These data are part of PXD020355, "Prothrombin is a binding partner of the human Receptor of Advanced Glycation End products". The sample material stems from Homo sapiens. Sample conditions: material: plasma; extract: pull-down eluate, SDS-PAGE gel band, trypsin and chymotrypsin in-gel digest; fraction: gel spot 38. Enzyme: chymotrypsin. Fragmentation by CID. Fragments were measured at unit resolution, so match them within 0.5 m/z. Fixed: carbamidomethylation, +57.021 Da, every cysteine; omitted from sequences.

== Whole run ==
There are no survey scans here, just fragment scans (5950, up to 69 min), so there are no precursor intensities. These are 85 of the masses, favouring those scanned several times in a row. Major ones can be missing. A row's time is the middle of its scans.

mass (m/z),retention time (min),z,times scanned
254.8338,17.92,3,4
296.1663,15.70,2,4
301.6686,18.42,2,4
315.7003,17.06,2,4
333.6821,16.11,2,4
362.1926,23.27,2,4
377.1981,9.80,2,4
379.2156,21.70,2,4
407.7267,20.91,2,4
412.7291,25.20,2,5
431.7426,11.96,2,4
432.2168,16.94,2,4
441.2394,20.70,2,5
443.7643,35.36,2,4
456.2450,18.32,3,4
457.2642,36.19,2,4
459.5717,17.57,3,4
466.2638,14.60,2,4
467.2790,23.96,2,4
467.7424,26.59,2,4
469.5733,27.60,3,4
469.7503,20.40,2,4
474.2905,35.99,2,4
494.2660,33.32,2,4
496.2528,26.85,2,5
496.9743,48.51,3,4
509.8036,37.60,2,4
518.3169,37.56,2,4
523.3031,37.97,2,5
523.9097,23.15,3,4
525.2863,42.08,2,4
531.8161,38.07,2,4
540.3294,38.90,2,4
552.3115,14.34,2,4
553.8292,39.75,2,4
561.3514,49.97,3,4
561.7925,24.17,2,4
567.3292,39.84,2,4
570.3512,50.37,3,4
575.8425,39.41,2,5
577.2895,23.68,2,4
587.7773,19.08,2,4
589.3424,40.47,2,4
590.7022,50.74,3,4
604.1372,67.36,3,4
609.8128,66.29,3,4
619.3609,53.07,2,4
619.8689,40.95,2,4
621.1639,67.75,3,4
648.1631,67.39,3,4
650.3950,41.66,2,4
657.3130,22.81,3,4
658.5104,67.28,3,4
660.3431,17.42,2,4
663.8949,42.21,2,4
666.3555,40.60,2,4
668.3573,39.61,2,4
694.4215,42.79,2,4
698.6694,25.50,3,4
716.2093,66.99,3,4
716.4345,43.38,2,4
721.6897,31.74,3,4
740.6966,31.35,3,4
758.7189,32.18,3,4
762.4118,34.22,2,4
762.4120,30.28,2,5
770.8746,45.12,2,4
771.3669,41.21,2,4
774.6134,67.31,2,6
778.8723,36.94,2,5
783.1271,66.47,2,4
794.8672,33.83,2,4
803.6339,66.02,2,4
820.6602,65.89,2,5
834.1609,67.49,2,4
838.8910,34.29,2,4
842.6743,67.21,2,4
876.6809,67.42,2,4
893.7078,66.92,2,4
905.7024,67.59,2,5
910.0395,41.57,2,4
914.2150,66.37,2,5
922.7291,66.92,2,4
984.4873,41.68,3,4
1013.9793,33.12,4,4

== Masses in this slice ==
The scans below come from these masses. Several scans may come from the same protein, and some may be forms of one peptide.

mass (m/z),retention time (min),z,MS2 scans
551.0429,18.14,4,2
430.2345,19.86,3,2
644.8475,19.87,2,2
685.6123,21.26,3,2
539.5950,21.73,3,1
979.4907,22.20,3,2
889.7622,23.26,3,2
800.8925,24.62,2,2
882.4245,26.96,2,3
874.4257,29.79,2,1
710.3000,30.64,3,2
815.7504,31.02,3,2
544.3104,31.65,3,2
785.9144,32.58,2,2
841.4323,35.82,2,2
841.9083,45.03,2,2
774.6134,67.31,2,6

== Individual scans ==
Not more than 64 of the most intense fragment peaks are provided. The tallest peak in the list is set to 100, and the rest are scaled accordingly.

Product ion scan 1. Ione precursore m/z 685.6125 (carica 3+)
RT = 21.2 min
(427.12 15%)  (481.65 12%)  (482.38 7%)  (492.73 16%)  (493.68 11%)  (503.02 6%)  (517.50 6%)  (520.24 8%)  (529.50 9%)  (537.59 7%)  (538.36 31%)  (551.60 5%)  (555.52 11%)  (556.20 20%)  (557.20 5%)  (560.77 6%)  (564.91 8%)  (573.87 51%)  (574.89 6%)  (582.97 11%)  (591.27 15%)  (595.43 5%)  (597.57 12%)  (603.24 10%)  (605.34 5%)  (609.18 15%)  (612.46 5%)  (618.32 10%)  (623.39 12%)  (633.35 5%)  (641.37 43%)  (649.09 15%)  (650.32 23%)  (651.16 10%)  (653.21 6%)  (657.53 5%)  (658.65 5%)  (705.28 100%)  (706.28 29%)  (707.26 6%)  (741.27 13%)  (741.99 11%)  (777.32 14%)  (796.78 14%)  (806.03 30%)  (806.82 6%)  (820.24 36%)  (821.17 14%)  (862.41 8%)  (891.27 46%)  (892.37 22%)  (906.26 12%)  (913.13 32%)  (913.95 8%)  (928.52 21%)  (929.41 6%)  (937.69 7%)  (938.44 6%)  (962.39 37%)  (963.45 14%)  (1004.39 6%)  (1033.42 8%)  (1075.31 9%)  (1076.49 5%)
Assigned peaks:
  705.28 y5
  820.24 y6
  891.27 y7
  962.39 y8
  481.65 y8^2
  1033.42 y9
  597.57 y10^2
  741.27 y12^2
  806.03 y13^2
  913.13 y15^2
  582.97 b10^2
  618.32 b11^2
  427.12 b4-H2O
  556.20 b5-H2O
  1004.39 b8-H2O
  538.36 b9-H2O^2
  573.87 b10-H2O^2
  928.52 b16-H2O^2
  609.18 y15^3 or b11-H2O^2
  557.20 b5-H2O+i
  706.28 y5+i
  821.17 y6+i
  892.37 y7+i
Best hit: ETTLEKCCAAADPHECY
Certainty: 99%

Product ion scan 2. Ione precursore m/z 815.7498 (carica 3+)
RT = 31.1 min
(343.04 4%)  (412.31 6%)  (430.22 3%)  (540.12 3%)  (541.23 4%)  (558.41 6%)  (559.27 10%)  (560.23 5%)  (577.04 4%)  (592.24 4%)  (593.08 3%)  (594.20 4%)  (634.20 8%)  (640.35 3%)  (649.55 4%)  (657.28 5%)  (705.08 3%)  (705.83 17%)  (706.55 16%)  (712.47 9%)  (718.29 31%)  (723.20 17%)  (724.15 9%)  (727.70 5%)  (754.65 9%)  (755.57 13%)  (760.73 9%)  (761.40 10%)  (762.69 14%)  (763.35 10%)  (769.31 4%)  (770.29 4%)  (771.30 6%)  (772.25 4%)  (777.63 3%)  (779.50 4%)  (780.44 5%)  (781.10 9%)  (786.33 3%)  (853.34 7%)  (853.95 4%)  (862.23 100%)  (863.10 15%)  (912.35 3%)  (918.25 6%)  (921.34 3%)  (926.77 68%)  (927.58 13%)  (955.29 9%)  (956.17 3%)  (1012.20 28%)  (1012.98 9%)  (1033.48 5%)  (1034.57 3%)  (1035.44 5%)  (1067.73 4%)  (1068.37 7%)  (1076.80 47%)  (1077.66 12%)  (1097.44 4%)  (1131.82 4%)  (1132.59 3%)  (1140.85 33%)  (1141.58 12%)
Assigned peaks:
  594.20 y5
  723.20 y6
  921.34 y8
  1035.44 y9
  649.55 b12^2
  705.83 b13^2
  762.69 b14^2
  862.23 b16^2
  926.77 b17^2
  955.29 b18^2
  1012.20 b19^2
  1076.80 b20^2
  718.29 b20^3
  1140.85 b21^2
  760.73 b21^3
  724.15 y6+i
Best hit: KSGIQVRLGEDNINVVEGNEQF
Certainty: 99%

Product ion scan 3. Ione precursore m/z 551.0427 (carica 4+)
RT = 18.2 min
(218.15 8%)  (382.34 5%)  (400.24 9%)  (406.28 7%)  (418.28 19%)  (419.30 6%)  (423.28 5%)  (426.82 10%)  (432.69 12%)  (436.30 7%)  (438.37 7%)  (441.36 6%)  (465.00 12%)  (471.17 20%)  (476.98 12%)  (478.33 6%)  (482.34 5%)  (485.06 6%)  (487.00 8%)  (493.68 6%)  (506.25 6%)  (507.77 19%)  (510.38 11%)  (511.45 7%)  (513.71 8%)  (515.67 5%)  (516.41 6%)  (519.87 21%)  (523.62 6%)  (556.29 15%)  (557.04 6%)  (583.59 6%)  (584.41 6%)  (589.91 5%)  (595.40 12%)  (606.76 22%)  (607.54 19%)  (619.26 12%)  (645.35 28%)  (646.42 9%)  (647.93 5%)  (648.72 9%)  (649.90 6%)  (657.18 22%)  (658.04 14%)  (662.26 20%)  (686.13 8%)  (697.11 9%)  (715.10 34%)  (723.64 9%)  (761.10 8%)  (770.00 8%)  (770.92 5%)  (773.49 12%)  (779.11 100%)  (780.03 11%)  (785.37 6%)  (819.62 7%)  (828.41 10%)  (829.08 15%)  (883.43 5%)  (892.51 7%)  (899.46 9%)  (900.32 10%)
Assigned peaks:
  218.15 y2
  418.28 y4
  645.35 y6
  773.49 y7
  584.41 b5
  478.33 b9^2
  606.76 b12^2
  715.10 b14^2
  779.11 b15^2
  519.87 b15^3
  828.41 b16^2
  892.51 b17^2
  619.26 b18^3
  662.26 b19^3
  400.24 y4-H2O
  382.34 b3-NH3
  438.37 b4-H2O
  770.00 b15-H2O^2
  419.30 y4+i
  646.42 y6+i
Best hit: LREGKQVGSGVTTDQVQAEAK
Certainty: 99%

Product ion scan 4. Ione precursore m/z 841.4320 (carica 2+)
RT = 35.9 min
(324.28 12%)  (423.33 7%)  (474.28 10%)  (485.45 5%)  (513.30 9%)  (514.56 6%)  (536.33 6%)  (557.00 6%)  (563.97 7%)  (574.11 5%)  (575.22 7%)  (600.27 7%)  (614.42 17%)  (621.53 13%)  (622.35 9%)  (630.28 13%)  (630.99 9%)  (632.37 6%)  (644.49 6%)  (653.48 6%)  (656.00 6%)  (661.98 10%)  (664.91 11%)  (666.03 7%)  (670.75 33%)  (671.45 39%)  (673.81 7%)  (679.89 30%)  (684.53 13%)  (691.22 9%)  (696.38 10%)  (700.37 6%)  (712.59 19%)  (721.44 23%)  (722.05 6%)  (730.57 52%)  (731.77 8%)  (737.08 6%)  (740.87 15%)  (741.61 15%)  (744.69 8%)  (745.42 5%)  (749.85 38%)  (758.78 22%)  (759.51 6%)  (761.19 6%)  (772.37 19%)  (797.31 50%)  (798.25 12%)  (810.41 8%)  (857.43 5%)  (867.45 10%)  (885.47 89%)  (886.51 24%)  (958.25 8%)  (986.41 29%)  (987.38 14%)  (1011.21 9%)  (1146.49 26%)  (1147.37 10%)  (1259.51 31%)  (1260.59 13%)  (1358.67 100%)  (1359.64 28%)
Assigned peaks:
  324.28 y3
  423.33 y4
  536.33 y5
  696.38 y6
  797.31 y7
  513.30 b4
  600.27 b5
  671.45 b6
  772.37 b7
  885.47 b8
  986.41 b9
  1146.49 b10
  1259.51 b11
  630.28 b11^2
  1358.67 b12
  679.89 b12^2
  730.57 b13^2
  867.45 b8-H2O
  857.43 a8
  798.25 y7+i
  886.51 b8+i
  987.38 b9+i
  1147.37 b10+i
  1260.59 b11+i
  1359.64 b12+i
Best hit: NLRESATITCLVTGF
Certainty: 99%

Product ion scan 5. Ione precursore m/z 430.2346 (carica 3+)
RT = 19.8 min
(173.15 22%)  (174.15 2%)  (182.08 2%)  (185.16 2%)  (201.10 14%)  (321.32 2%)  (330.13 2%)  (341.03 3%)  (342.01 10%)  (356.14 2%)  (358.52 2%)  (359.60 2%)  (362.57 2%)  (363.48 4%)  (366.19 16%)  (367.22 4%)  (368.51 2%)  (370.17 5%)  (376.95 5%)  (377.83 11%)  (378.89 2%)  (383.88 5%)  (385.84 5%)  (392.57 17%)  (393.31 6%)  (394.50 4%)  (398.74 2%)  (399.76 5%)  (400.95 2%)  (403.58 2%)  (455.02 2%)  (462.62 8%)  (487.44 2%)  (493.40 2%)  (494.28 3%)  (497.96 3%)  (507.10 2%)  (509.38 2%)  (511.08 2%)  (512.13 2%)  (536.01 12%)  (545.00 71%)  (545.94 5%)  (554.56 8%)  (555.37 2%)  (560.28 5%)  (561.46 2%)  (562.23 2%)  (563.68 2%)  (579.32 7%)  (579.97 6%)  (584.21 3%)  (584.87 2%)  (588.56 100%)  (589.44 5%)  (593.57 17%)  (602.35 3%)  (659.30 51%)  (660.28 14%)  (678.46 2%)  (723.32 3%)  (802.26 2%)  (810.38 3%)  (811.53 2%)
Assigned peaks:
  366.19 y3
  602.35 y5
  802.26 y7
  509.38 y9^2
  545.00 y10^2
  588.56 y11^2
  201.10 b2
  487.44 b5
  462.62 b9^2
  536.01 y10-H2O^2
  173.15 a2
  392.57 y11^3 or y7-H2O^2
  367.22 y3+i
Best hit: ISASKSIVHPSY
Certainty: 99%

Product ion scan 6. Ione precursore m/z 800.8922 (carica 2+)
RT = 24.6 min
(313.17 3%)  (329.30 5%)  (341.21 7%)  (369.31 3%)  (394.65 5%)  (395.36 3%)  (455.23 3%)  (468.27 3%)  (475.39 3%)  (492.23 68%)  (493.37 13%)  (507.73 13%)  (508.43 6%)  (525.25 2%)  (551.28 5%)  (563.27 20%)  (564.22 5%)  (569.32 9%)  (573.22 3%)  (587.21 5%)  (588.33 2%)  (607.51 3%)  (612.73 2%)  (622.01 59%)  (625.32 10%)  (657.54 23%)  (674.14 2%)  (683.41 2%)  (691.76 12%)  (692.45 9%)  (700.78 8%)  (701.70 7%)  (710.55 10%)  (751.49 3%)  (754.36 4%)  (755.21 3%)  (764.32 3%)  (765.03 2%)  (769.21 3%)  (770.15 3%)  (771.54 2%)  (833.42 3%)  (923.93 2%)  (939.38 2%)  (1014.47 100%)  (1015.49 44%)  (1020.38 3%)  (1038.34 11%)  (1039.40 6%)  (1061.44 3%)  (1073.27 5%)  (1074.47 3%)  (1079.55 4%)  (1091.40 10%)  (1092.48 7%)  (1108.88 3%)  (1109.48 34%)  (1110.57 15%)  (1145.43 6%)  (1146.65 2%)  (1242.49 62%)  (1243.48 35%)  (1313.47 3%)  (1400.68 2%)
Assigned peaks:
  492.23 y4
  563.27 y5
  394.65 y7^2
  1014.47 y9
  507.73 y9^2
  1145.43 y10
  573.22 y10^2
  1242.49 y11
  622.01 y11^2
  657.54 y12^2
  1400.68 y13
  700.78 y13^2
  751.49 y14^2
  587.21 b6
  1038.34 b10
  1109.48 b11
  710.55 b14^2
  691.76 y13-H2O^2
  341.21 b4-H2O
  569.32 b6-H2O
  1020.38 b10-H2O
  1091.40 b11-H2O
  493.37 y4+i
  564.22 y5+i
  588.33 b6+i
  1015.49 y9+i
  1039.40 b10+i
  1110.57 b11+i
  1243.48 y11+i
Best hit: VTSAPMPEPQAPGRY
Certainty: 99%

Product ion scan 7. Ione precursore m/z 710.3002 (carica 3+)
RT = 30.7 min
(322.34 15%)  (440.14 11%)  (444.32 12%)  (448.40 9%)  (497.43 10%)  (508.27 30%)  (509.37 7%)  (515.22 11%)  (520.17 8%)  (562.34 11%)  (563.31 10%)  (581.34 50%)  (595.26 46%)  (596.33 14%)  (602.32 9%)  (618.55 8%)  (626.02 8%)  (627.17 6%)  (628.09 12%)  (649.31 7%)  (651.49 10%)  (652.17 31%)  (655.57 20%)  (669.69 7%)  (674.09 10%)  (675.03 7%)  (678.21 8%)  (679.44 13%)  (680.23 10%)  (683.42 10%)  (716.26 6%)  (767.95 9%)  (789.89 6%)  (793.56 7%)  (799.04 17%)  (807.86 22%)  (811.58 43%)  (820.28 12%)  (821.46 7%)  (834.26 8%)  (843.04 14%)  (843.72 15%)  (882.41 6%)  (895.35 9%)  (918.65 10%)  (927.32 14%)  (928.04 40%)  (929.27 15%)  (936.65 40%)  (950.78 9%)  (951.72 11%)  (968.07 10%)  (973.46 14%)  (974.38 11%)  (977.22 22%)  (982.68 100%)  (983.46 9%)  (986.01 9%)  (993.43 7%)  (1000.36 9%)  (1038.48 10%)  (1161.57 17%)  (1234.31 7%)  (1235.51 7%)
Assigned peaks:
  322.34 y2
  508.27 y4
  595.26 y5
  895.35 y7
  448.40 y7^2
  628.09 y10^2
  807.86 y13^2
  936.65 y16^2
  986.01 y17^2
  444.32 b5
  515.22 b6
  602.32 b7
  767.95 b14^2
  811.58 b15^2
  982.68 b18^2
  993.43 y8-NH3
  973.46 b18-H2O^2
  509.37 y4+i
  596.33 y5+i
Best hit: SAVGEASICEDDWNSGERF
Certainty: 99%

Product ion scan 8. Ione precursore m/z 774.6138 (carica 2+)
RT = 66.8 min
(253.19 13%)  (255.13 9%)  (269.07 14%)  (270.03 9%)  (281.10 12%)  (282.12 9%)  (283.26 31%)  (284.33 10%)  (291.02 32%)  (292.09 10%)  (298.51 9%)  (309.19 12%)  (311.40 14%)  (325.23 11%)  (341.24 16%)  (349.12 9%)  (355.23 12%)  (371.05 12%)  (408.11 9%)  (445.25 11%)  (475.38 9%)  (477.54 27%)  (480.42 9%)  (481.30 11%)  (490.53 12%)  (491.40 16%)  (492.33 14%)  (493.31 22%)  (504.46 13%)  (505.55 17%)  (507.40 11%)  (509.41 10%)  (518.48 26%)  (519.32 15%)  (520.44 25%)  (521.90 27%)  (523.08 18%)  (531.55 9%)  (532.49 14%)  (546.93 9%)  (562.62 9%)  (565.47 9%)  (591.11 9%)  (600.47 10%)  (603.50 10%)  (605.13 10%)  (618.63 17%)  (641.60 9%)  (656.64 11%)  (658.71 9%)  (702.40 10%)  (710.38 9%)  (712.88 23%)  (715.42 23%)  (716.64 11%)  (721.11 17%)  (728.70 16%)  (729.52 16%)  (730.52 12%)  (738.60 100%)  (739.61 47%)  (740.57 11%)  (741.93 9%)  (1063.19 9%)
Assigned peaks: no ion series assigned
Best hit: unknown

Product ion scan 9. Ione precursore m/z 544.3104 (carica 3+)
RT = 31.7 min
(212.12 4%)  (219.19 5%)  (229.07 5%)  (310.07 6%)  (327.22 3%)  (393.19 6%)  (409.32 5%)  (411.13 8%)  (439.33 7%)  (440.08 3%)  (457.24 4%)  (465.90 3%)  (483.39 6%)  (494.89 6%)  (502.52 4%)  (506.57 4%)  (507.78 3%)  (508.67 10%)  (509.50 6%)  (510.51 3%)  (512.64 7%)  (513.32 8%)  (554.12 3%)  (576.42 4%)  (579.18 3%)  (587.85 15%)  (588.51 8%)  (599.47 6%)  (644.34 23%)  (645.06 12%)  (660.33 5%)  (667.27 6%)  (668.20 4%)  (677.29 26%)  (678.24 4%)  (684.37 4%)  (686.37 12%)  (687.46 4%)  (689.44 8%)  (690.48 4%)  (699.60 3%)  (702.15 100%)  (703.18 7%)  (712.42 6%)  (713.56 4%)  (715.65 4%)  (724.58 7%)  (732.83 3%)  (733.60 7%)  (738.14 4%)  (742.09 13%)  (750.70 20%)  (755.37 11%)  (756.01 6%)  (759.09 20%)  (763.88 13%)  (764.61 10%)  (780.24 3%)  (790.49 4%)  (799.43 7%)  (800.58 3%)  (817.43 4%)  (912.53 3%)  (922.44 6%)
Assigned peaks:
  219.19 y2
  576.42 y6
  689.44 y7
  817.43 y8
  409.32 y8^2
  587.85 y11^2
  644.34 y12^2
  702.15 y13^2
  759.09 y14^2
  229.07 b2
  457.24 b4
  690.48 y7+i
Best hit: NNDIMLIKLKSAASL
Certainty: 99%

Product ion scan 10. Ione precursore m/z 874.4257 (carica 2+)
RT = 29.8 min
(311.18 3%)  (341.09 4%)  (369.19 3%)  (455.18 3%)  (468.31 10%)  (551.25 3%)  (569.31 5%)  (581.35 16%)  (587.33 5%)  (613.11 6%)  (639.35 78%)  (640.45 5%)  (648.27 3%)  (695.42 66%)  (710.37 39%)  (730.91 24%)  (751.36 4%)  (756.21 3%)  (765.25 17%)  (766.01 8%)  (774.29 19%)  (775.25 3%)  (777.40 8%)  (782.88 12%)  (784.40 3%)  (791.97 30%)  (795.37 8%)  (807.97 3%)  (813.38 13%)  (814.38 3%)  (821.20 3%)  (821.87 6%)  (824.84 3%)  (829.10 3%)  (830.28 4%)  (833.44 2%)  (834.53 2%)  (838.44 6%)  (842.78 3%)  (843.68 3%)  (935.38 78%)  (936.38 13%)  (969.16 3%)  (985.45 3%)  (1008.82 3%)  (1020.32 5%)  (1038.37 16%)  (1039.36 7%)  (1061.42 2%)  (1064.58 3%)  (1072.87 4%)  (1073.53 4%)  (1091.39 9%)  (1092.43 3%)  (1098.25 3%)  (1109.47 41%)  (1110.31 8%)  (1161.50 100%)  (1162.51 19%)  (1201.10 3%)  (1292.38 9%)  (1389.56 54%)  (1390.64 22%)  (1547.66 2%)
Compared with scan 6, the neutral mass is about 147.07 Da heavier. Recurring here: that scan's b6, b10 and b11. Moved by the same mass, divided by the ion's charge: that scan's y4 to 639.35 (y5 here), y5 to 710.37 (y6 here), y9 to 1161.50 (y10 here), y9^2 to 581.35 (y10^2 here), y10 to 1292.38 (y11 here).
Assigned peaks:
  639.35 y5
  710.37 y6
  838.44 y7
  935.38 y8
  1064.58 y9
  1161.50 y10
  581.35 y10^2
  1292.38 y11
  1389.56 y12
  695.42 y12^2
  730.91 y13^2
  1547.66 y14
  774.29 y14^2
  824.84 y15^2
  587.33 b6
  813.38 b8
  1038.37 b10
  1109.47 b11
  791.97 b15^2
  765.25 y14-H2O^2
  341.09 b4-H2O
  569.31 b6-H2O
  795.37 b8-H2O
  1020.32 b10-H2O
  1091.39 b11-H2O
  782.88 b15-H2O^2
  468.31 y8^2 or y3-NH3
  640.45 y5+i
  814.38 b8+i
  936.38 y8+i
  1039.36 b10+i
  1110.31 b11+i
  1162.51 y10+i
  1390.64 y12+i
Best hit: VTSAPMPEPQAPGRYF
Certainty: 99%

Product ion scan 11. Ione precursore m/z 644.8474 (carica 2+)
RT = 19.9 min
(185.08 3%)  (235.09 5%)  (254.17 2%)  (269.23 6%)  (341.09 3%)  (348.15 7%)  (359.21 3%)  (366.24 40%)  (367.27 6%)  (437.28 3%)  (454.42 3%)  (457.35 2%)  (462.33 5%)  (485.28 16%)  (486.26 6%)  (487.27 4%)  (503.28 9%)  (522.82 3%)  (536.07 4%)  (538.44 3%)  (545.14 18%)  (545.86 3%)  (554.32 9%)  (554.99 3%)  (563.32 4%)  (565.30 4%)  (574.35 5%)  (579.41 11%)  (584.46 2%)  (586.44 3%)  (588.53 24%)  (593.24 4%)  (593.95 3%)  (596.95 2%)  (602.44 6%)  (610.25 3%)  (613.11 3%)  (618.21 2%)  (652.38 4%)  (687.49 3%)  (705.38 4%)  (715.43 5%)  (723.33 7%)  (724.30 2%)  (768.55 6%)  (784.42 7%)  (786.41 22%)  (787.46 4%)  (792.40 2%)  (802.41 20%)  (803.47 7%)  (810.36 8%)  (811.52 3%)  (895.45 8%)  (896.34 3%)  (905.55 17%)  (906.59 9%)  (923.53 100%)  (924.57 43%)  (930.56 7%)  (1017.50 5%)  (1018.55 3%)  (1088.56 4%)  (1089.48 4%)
The same neutral mass as scan 5, in a different charge state and at about the same time. Shared peaks include scan 5's y3, y5, y7, y10^2 and y11^2.
Assigned peaks:
  269.23 y2
  366.24 y3
  503.28 y4
  602.44 y5
  715.43 y6
  802.41 y7
  930.56 y8
  1017.50 y9
  1088.56 y10
  545.14 y10^2
  588.53 y11^2
  359.21 b4
  574.35 b6
  687.49 b7
  786.41 b8
  923.53 b9
  554.32 b11^2
  348.15 y3-H2O
  485.28 y4-H2O
  784.42 y7-H2O
  579.41 y11-H2O^2
  254.17 b3-H2O
  768.55 b8-H2O
  905.55 b9-H2O
  367.27 y3+i
  787.46 b8+i
  803.47 y7+i
  924.57 b9+i
  1018.55 y9+i
Best hit: ISASKSIVHPSY
Certainty: 99%

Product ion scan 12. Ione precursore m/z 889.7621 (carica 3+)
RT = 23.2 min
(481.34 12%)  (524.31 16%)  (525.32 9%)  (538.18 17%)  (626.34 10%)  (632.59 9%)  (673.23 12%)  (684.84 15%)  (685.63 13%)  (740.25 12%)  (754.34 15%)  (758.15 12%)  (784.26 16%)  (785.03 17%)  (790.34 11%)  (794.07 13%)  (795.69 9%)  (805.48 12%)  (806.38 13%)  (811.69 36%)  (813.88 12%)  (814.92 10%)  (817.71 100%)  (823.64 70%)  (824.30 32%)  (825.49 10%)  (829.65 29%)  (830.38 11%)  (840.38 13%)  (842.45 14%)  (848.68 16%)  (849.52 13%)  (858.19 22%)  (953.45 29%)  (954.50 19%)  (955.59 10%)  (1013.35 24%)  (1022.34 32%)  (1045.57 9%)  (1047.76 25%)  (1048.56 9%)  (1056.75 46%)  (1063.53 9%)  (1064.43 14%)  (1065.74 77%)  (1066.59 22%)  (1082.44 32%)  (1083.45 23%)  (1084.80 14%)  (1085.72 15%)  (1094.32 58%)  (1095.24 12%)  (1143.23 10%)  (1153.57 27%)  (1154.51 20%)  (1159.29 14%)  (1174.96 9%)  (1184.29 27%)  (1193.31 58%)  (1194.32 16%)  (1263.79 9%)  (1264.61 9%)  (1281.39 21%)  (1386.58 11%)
Assigned peaks:
  538.18 y5
  754.34 y7
  953.45 y9
  1082.44 y10
  1153.57 y11
  1281.39 y12
  1063.53 y21^2
  842.45 b9
  1386.58 b14
  758.15 b15^2
  858.19 b17^2
  1022.34 b20^2
  1065.74 b21^2
  1094.32 b22^2
  1193.31 b24^2
  1064.43 y10-H2O
  824.30 b9-H2O
  684.84 b14-H2O^2
  1056.75 b21-H2O^2
  825.49 b9-H2O+i
  954.50 y9+i
  1083.45 y10+i
  1154.51 y11+i
Best hit: EGKQVGSGVTTDQVQAEAKESGPTTY
Certainty: 90%

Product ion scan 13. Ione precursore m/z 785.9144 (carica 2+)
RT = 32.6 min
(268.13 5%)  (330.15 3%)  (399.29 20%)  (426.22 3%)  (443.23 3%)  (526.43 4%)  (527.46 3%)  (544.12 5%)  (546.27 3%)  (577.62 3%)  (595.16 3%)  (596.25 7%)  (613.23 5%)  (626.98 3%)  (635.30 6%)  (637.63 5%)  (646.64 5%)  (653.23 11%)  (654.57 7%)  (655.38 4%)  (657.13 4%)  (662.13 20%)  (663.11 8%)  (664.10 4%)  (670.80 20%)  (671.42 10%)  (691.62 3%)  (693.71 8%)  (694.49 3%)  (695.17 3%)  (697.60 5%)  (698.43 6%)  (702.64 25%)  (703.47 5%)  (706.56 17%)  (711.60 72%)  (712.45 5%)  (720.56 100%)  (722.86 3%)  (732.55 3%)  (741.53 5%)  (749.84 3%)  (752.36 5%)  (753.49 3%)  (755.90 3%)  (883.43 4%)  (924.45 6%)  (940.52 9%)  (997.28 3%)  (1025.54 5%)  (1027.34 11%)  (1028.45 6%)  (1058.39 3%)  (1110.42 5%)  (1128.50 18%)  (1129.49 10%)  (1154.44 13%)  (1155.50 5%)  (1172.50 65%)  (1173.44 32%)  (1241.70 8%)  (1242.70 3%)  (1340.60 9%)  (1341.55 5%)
Assigned peaks:
  399.29 y4
  546.27 y5
  883.43 y8
  940.52 y9
  1027.34 y10
  1128.50 y11
  1241.70 y12
  330.15 b4
  443.23 b5
  544.12 b6
  924.45 b10
  1025.54 b11
  1172.50 b12
  1340.60 b14
  670.80 b14^2
  720.56 b15^2
  1110.42 y11-H2O
  426.22 b5-NH3
  613.23 b7-H2O
  1154.44 b12-H2O
  711.60 b15-H2O^2
  1028.45 y10+i
  1129.49 y11+i
  1173.44 b12+i
  1242.70 y12+i
  1341.55 b14+i
Best hit: NSGALTSGVHTFPAVL
Certainty: 99%

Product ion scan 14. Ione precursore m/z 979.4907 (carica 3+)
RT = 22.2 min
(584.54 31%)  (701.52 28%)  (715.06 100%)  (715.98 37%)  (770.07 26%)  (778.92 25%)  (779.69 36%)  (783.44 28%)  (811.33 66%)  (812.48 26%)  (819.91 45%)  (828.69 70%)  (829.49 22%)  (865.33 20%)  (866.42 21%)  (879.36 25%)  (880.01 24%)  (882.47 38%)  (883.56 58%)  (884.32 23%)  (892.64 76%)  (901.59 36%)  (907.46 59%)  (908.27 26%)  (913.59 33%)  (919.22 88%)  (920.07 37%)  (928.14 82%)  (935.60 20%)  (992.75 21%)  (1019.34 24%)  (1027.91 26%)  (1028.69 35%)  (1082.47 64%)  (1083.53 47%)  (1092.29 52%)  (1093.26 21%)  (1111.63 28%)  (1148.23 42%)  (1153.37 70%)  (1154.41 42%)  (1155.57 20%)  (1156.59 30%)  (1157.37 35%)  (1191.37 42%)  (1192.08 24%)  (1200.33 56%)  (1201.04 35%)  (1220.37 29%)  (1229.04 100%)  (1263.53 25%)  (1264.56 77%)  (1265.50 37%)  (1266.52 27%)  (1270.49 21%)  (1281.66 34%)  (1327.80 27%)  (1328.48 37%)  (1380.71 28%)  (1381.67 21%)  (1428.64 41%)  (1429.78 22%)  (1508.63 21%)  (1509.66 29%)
Compared with scan 12, this peptide measures about 269.19 Da heavier. Shared peaks include that scan's y10, y11 and y12. Shifted by that mass, divided by the ion's charge: scan 12's b9 to 1111.63 (b11 here), b15^2 to 892.64 (b17^2 here), b17^2 to 992.75 (b19^2 here), b20^2 to 1156.59 (b22^2 here), b21^2 to 1200.33 (b23^2 here).
Assigned peaks:
  882.47 y8
  1082.47 y10
  1153.37 y11
  1281.66 y12
  1380.71 y13
  1508.63 y14
  913.59 y17^2
  811.33 b7
  1111.63 b11
  1428.64 b14
  715.06 b14^2
  778.92 b15^2
  828.69 b16^2
  892.64 b17^2
  928.14 b18^2
  992.75 b19^2
  1027.91 b20^2
  1092.29 b21^2
  1156.59 b22^2
  1200.33 b23^2
  1229.04 b24^2
  1327.80 b26^2
  865.33 y8-NH3
  1263.53 y12-H2O
  770.07 b15-H2O^2
  783.44 a7
  919.22 b27^3 or b18-H2O^2
  1083.53 y10+i
  1154.41 y11+i
  1381.67 y13+i
  1429.78 b14+i
Best hit: LREGKQVGSGVTTDQVQAEAKESGPTTY
Certainty: 99%

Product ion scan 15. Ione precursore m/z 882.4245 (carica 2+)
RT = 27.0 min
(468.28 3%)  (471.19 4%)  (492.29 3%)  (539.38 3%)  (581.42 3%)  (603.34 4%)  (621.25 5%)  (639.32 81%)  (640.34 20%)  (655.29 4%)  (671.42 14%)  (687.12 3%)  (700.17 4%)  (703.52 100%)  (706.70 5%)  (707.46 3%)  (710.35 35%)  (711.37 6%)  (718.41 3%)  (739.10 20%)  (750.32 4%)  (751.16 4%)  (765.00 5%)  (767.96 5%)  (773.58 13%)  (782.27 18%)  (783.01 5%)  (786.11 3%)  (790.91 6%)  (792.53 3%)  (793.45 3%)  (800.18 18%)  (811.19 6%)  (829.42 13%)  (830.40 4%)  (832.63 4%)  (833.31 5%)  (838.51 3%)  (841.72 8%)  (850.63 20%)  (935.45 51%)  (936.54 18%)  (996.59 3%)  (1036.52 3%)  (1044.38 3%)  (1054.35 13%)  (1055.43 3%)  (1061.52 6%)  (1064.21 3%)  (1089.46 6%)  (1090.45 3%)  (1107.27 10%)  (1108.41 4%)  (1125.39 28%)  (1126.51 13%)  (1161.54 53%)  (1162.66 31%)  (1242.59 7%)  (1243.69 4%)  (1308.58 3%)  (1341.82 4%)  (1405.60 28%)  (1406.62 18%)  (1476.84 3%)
Against scan 10, the neutral mass is about 16.00 Da heavier. Recurring here: scan 10's y5, y6, y7, y8, y10 and y10^2. Moved by the same mass, divided by the ion's charge: that scan's b6 to 603.34, b8 to 829.42, b10 to 1054.35, b11 to 1125.39, b15^2 to 800.18.
Assigned peaks:
  639.32 y5
  710.35 y6
  838.51 y7
  935.45 y8
  1161.54 y10
  581.42 y10^2
  1308.58 y11
  1405.60 y12
  703.52 y12^2
  739.10 y13^2
  782.27 y14^2
  603.34 b6
  700.17 b7
  829.42 b8
  1054.35 b10
  1125.39 b11
  800.18 b15^2
  621.25 y5-H2O
  773.58 y14-H2O^2
  1036.52 b10-H2O
  640.34 y5+i
  711.37 y6+i
  830.40 b8+i
  936.54 y8+i
  1055.43 b10+i
  1126.51 b11+i
  1162.66 y10+i
  1406.62 y12+i
Best hit: VTSAPM[Oxidation]PEPQAPGRYF
Certainty: 99%

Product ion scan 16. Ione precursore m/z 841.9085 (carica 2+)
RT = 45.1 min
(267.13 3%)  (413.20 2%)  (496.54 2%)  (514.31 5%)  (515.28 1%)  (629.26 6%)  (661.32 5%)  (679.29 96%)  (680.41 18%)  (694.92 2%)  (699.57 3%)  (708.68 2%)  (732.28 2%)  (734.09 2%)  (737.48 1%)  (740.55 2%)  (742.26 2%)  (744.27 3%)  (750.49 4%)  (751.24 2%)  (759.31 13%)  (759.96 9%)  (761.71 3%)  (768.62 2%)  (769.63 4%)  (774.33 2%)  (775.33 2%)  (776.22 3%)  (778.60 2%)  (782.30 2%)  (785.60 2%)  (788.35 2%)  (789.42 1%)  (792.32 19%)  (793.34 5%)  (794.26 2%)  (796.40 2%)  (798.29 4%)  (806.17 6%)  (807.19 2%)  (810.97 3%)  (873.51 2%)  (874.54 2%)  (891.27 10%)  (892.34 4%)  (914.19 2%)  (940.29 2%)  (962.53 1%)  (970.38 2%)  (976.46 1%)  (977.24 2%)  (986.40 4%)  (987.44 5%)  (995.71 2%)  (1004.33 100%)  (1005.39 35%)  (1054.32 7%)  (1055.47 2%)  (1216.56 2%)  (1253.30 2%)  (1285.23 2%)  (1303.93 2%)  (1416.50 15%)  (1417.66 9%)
Assigned peaks:
  267.13 y2
  679.29 y6
  792.32 y7
  1054.32 y9
  629.26 b6
  744.27 b7
  891.27 b8
  1004.33 b9
  1416.50 b13
  661.32 y6-H2O
  986.40 b9-H2O
  987.44 b9-NH3
  680.41 y6+i
  793.34 y7+i
  892.34 b8+i
  1005.39 b9+i
  1055.47 y9+i
  1417.66 b13+i
Best hit: VGCLAQDFLPDSITF
Certainty: 99%

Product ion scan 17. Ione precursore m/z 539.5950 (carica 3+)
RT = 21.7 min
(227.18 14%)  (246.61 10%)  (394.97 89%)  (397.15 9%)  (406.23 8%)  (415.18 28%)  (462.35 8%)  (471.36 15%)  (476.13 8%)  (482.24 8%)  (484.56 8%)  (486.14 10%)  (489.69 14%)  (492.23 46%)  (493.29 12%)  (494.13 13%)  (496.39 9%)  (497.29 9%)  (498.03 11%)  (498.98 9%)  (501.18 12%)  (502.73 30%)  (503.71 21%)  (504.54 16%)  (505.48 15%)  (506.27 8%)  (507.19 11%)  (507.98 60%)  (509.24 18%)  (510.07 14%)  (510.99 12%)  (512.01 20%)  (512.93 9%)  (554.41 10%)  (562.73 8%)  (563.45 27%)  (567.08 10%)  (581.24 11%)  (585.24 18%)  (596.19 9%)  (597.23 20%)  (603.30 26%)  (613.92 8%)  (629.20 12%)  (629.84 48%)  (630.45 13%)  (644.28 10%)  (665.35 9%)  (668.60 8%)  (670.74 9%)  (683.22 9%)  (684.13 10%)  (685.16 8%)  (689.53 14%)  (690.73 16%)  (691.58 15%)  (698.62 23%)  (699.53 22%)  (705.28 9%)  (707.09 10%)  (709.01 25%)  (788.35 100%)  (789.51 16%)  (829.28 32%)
Relative to scan 6, the neutral mass is about 15.99 Da heavier. Recurring here: scan 6's y4 and y9^2. Shifted by that mass, divided by the ion's charge: that scan's b6 to 603.30, y10^2 to 581.24, y11^2 to 629.84, y12^2 to 665.35, y13^2 to 709.01.
Assigned peaks:
  492.23 y4
  788.35 y7
  507.98 y9^2
  581.24 y10^2
  629.84 y11^2
  665.35 y12^2
  709.01 y13^2
  603.30 b6
  829.28 b8
  415.18 b8^2
  585.24 b6-H2O
  406.23 b8-H2O^2
  394.97 y7^2 or y3
  563.45 b11^2 or y5
  493.29 y4+i
  789.51 y7+i
Best hit: VTSAPM[Oxidation]PEPQAPGRY
Certainty: 99%

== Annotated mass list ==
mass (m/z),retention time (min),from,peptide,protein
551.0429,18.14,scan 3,LREGKQVGSGVTTDQVQAEAK,IGHM (or a close relative)
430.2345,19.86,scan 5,ISASKSIVHPSY,"PRSS1 of Bos taurus, a contaminant"
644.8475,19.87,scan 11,ISASKSIVHPSY,"PRSS1 of Bos taurus, a contaminant"
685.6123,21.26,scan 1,ETTLEKCCAAADPHECY,ALB
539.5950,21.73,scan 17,VTSAPM[Oxidation]PEPQAPGRY,IGHM (or a close relative)
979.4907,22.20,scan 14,LREGKQVGSGVTTDQVQAEAKESGPTTY,IGHM (or a close relative)
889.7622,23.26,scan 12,EGKQVGSGVTTDQVQAEAKESGPTTY,IGHM (or a close relative)
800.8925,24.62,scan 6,VTSAPMPEPQAPGRY,IGHM (or a close relative)
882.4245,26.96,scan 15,VTSAPM[Oxidation]PEPQAPGRYF,IGHM (or a close relative)
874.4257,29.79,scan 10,VTSAPMPEPQAPGRYF,IGHM (or a close relative)
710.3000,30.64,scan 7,SAVGEASICEDDWNSGERF,IGHM
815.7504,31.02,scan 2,KSGIQVRLGEDNINVVEGNEQF,"PRSS1 of Bos taurus, a contaminant"
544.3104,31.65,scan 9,NNDIMLIKLKSAASL,"PRSS1 of Bos taurus, a contaminant"
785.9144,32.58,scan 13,NSGALTSGVHTFPAVL,Immunoglobulin gamma-1 heavy chain (P0DOX5) (or a close relative)
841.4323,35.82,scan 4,NLRESATITCLVTGF,IGHM (or a close relative)
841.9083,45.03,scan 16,VGCLAQDFLPDSITF,IGHM (or a close relative)
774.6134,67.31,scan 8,not assigned,-

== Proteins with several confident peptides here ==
- Scans 2, 5, 9 and 11: 3 peptides of Serine protease 1 (PRSS1, P00760, Bos taurus), a common contaminant. These scans cover residues 66-99 and 105-119 of its 246 residues.
- Scans 3, 4, 6, 7, 10, 12, 14, 15, 16 and 17: 8 peptides of Immunoglobulin heavy constant mu (IGHM, P01871). These scans cover residues 26-40, 149-176, 283-301, 342-356 and 378-393 of its 474 residues. 7 of the peptides could also come from a close relative.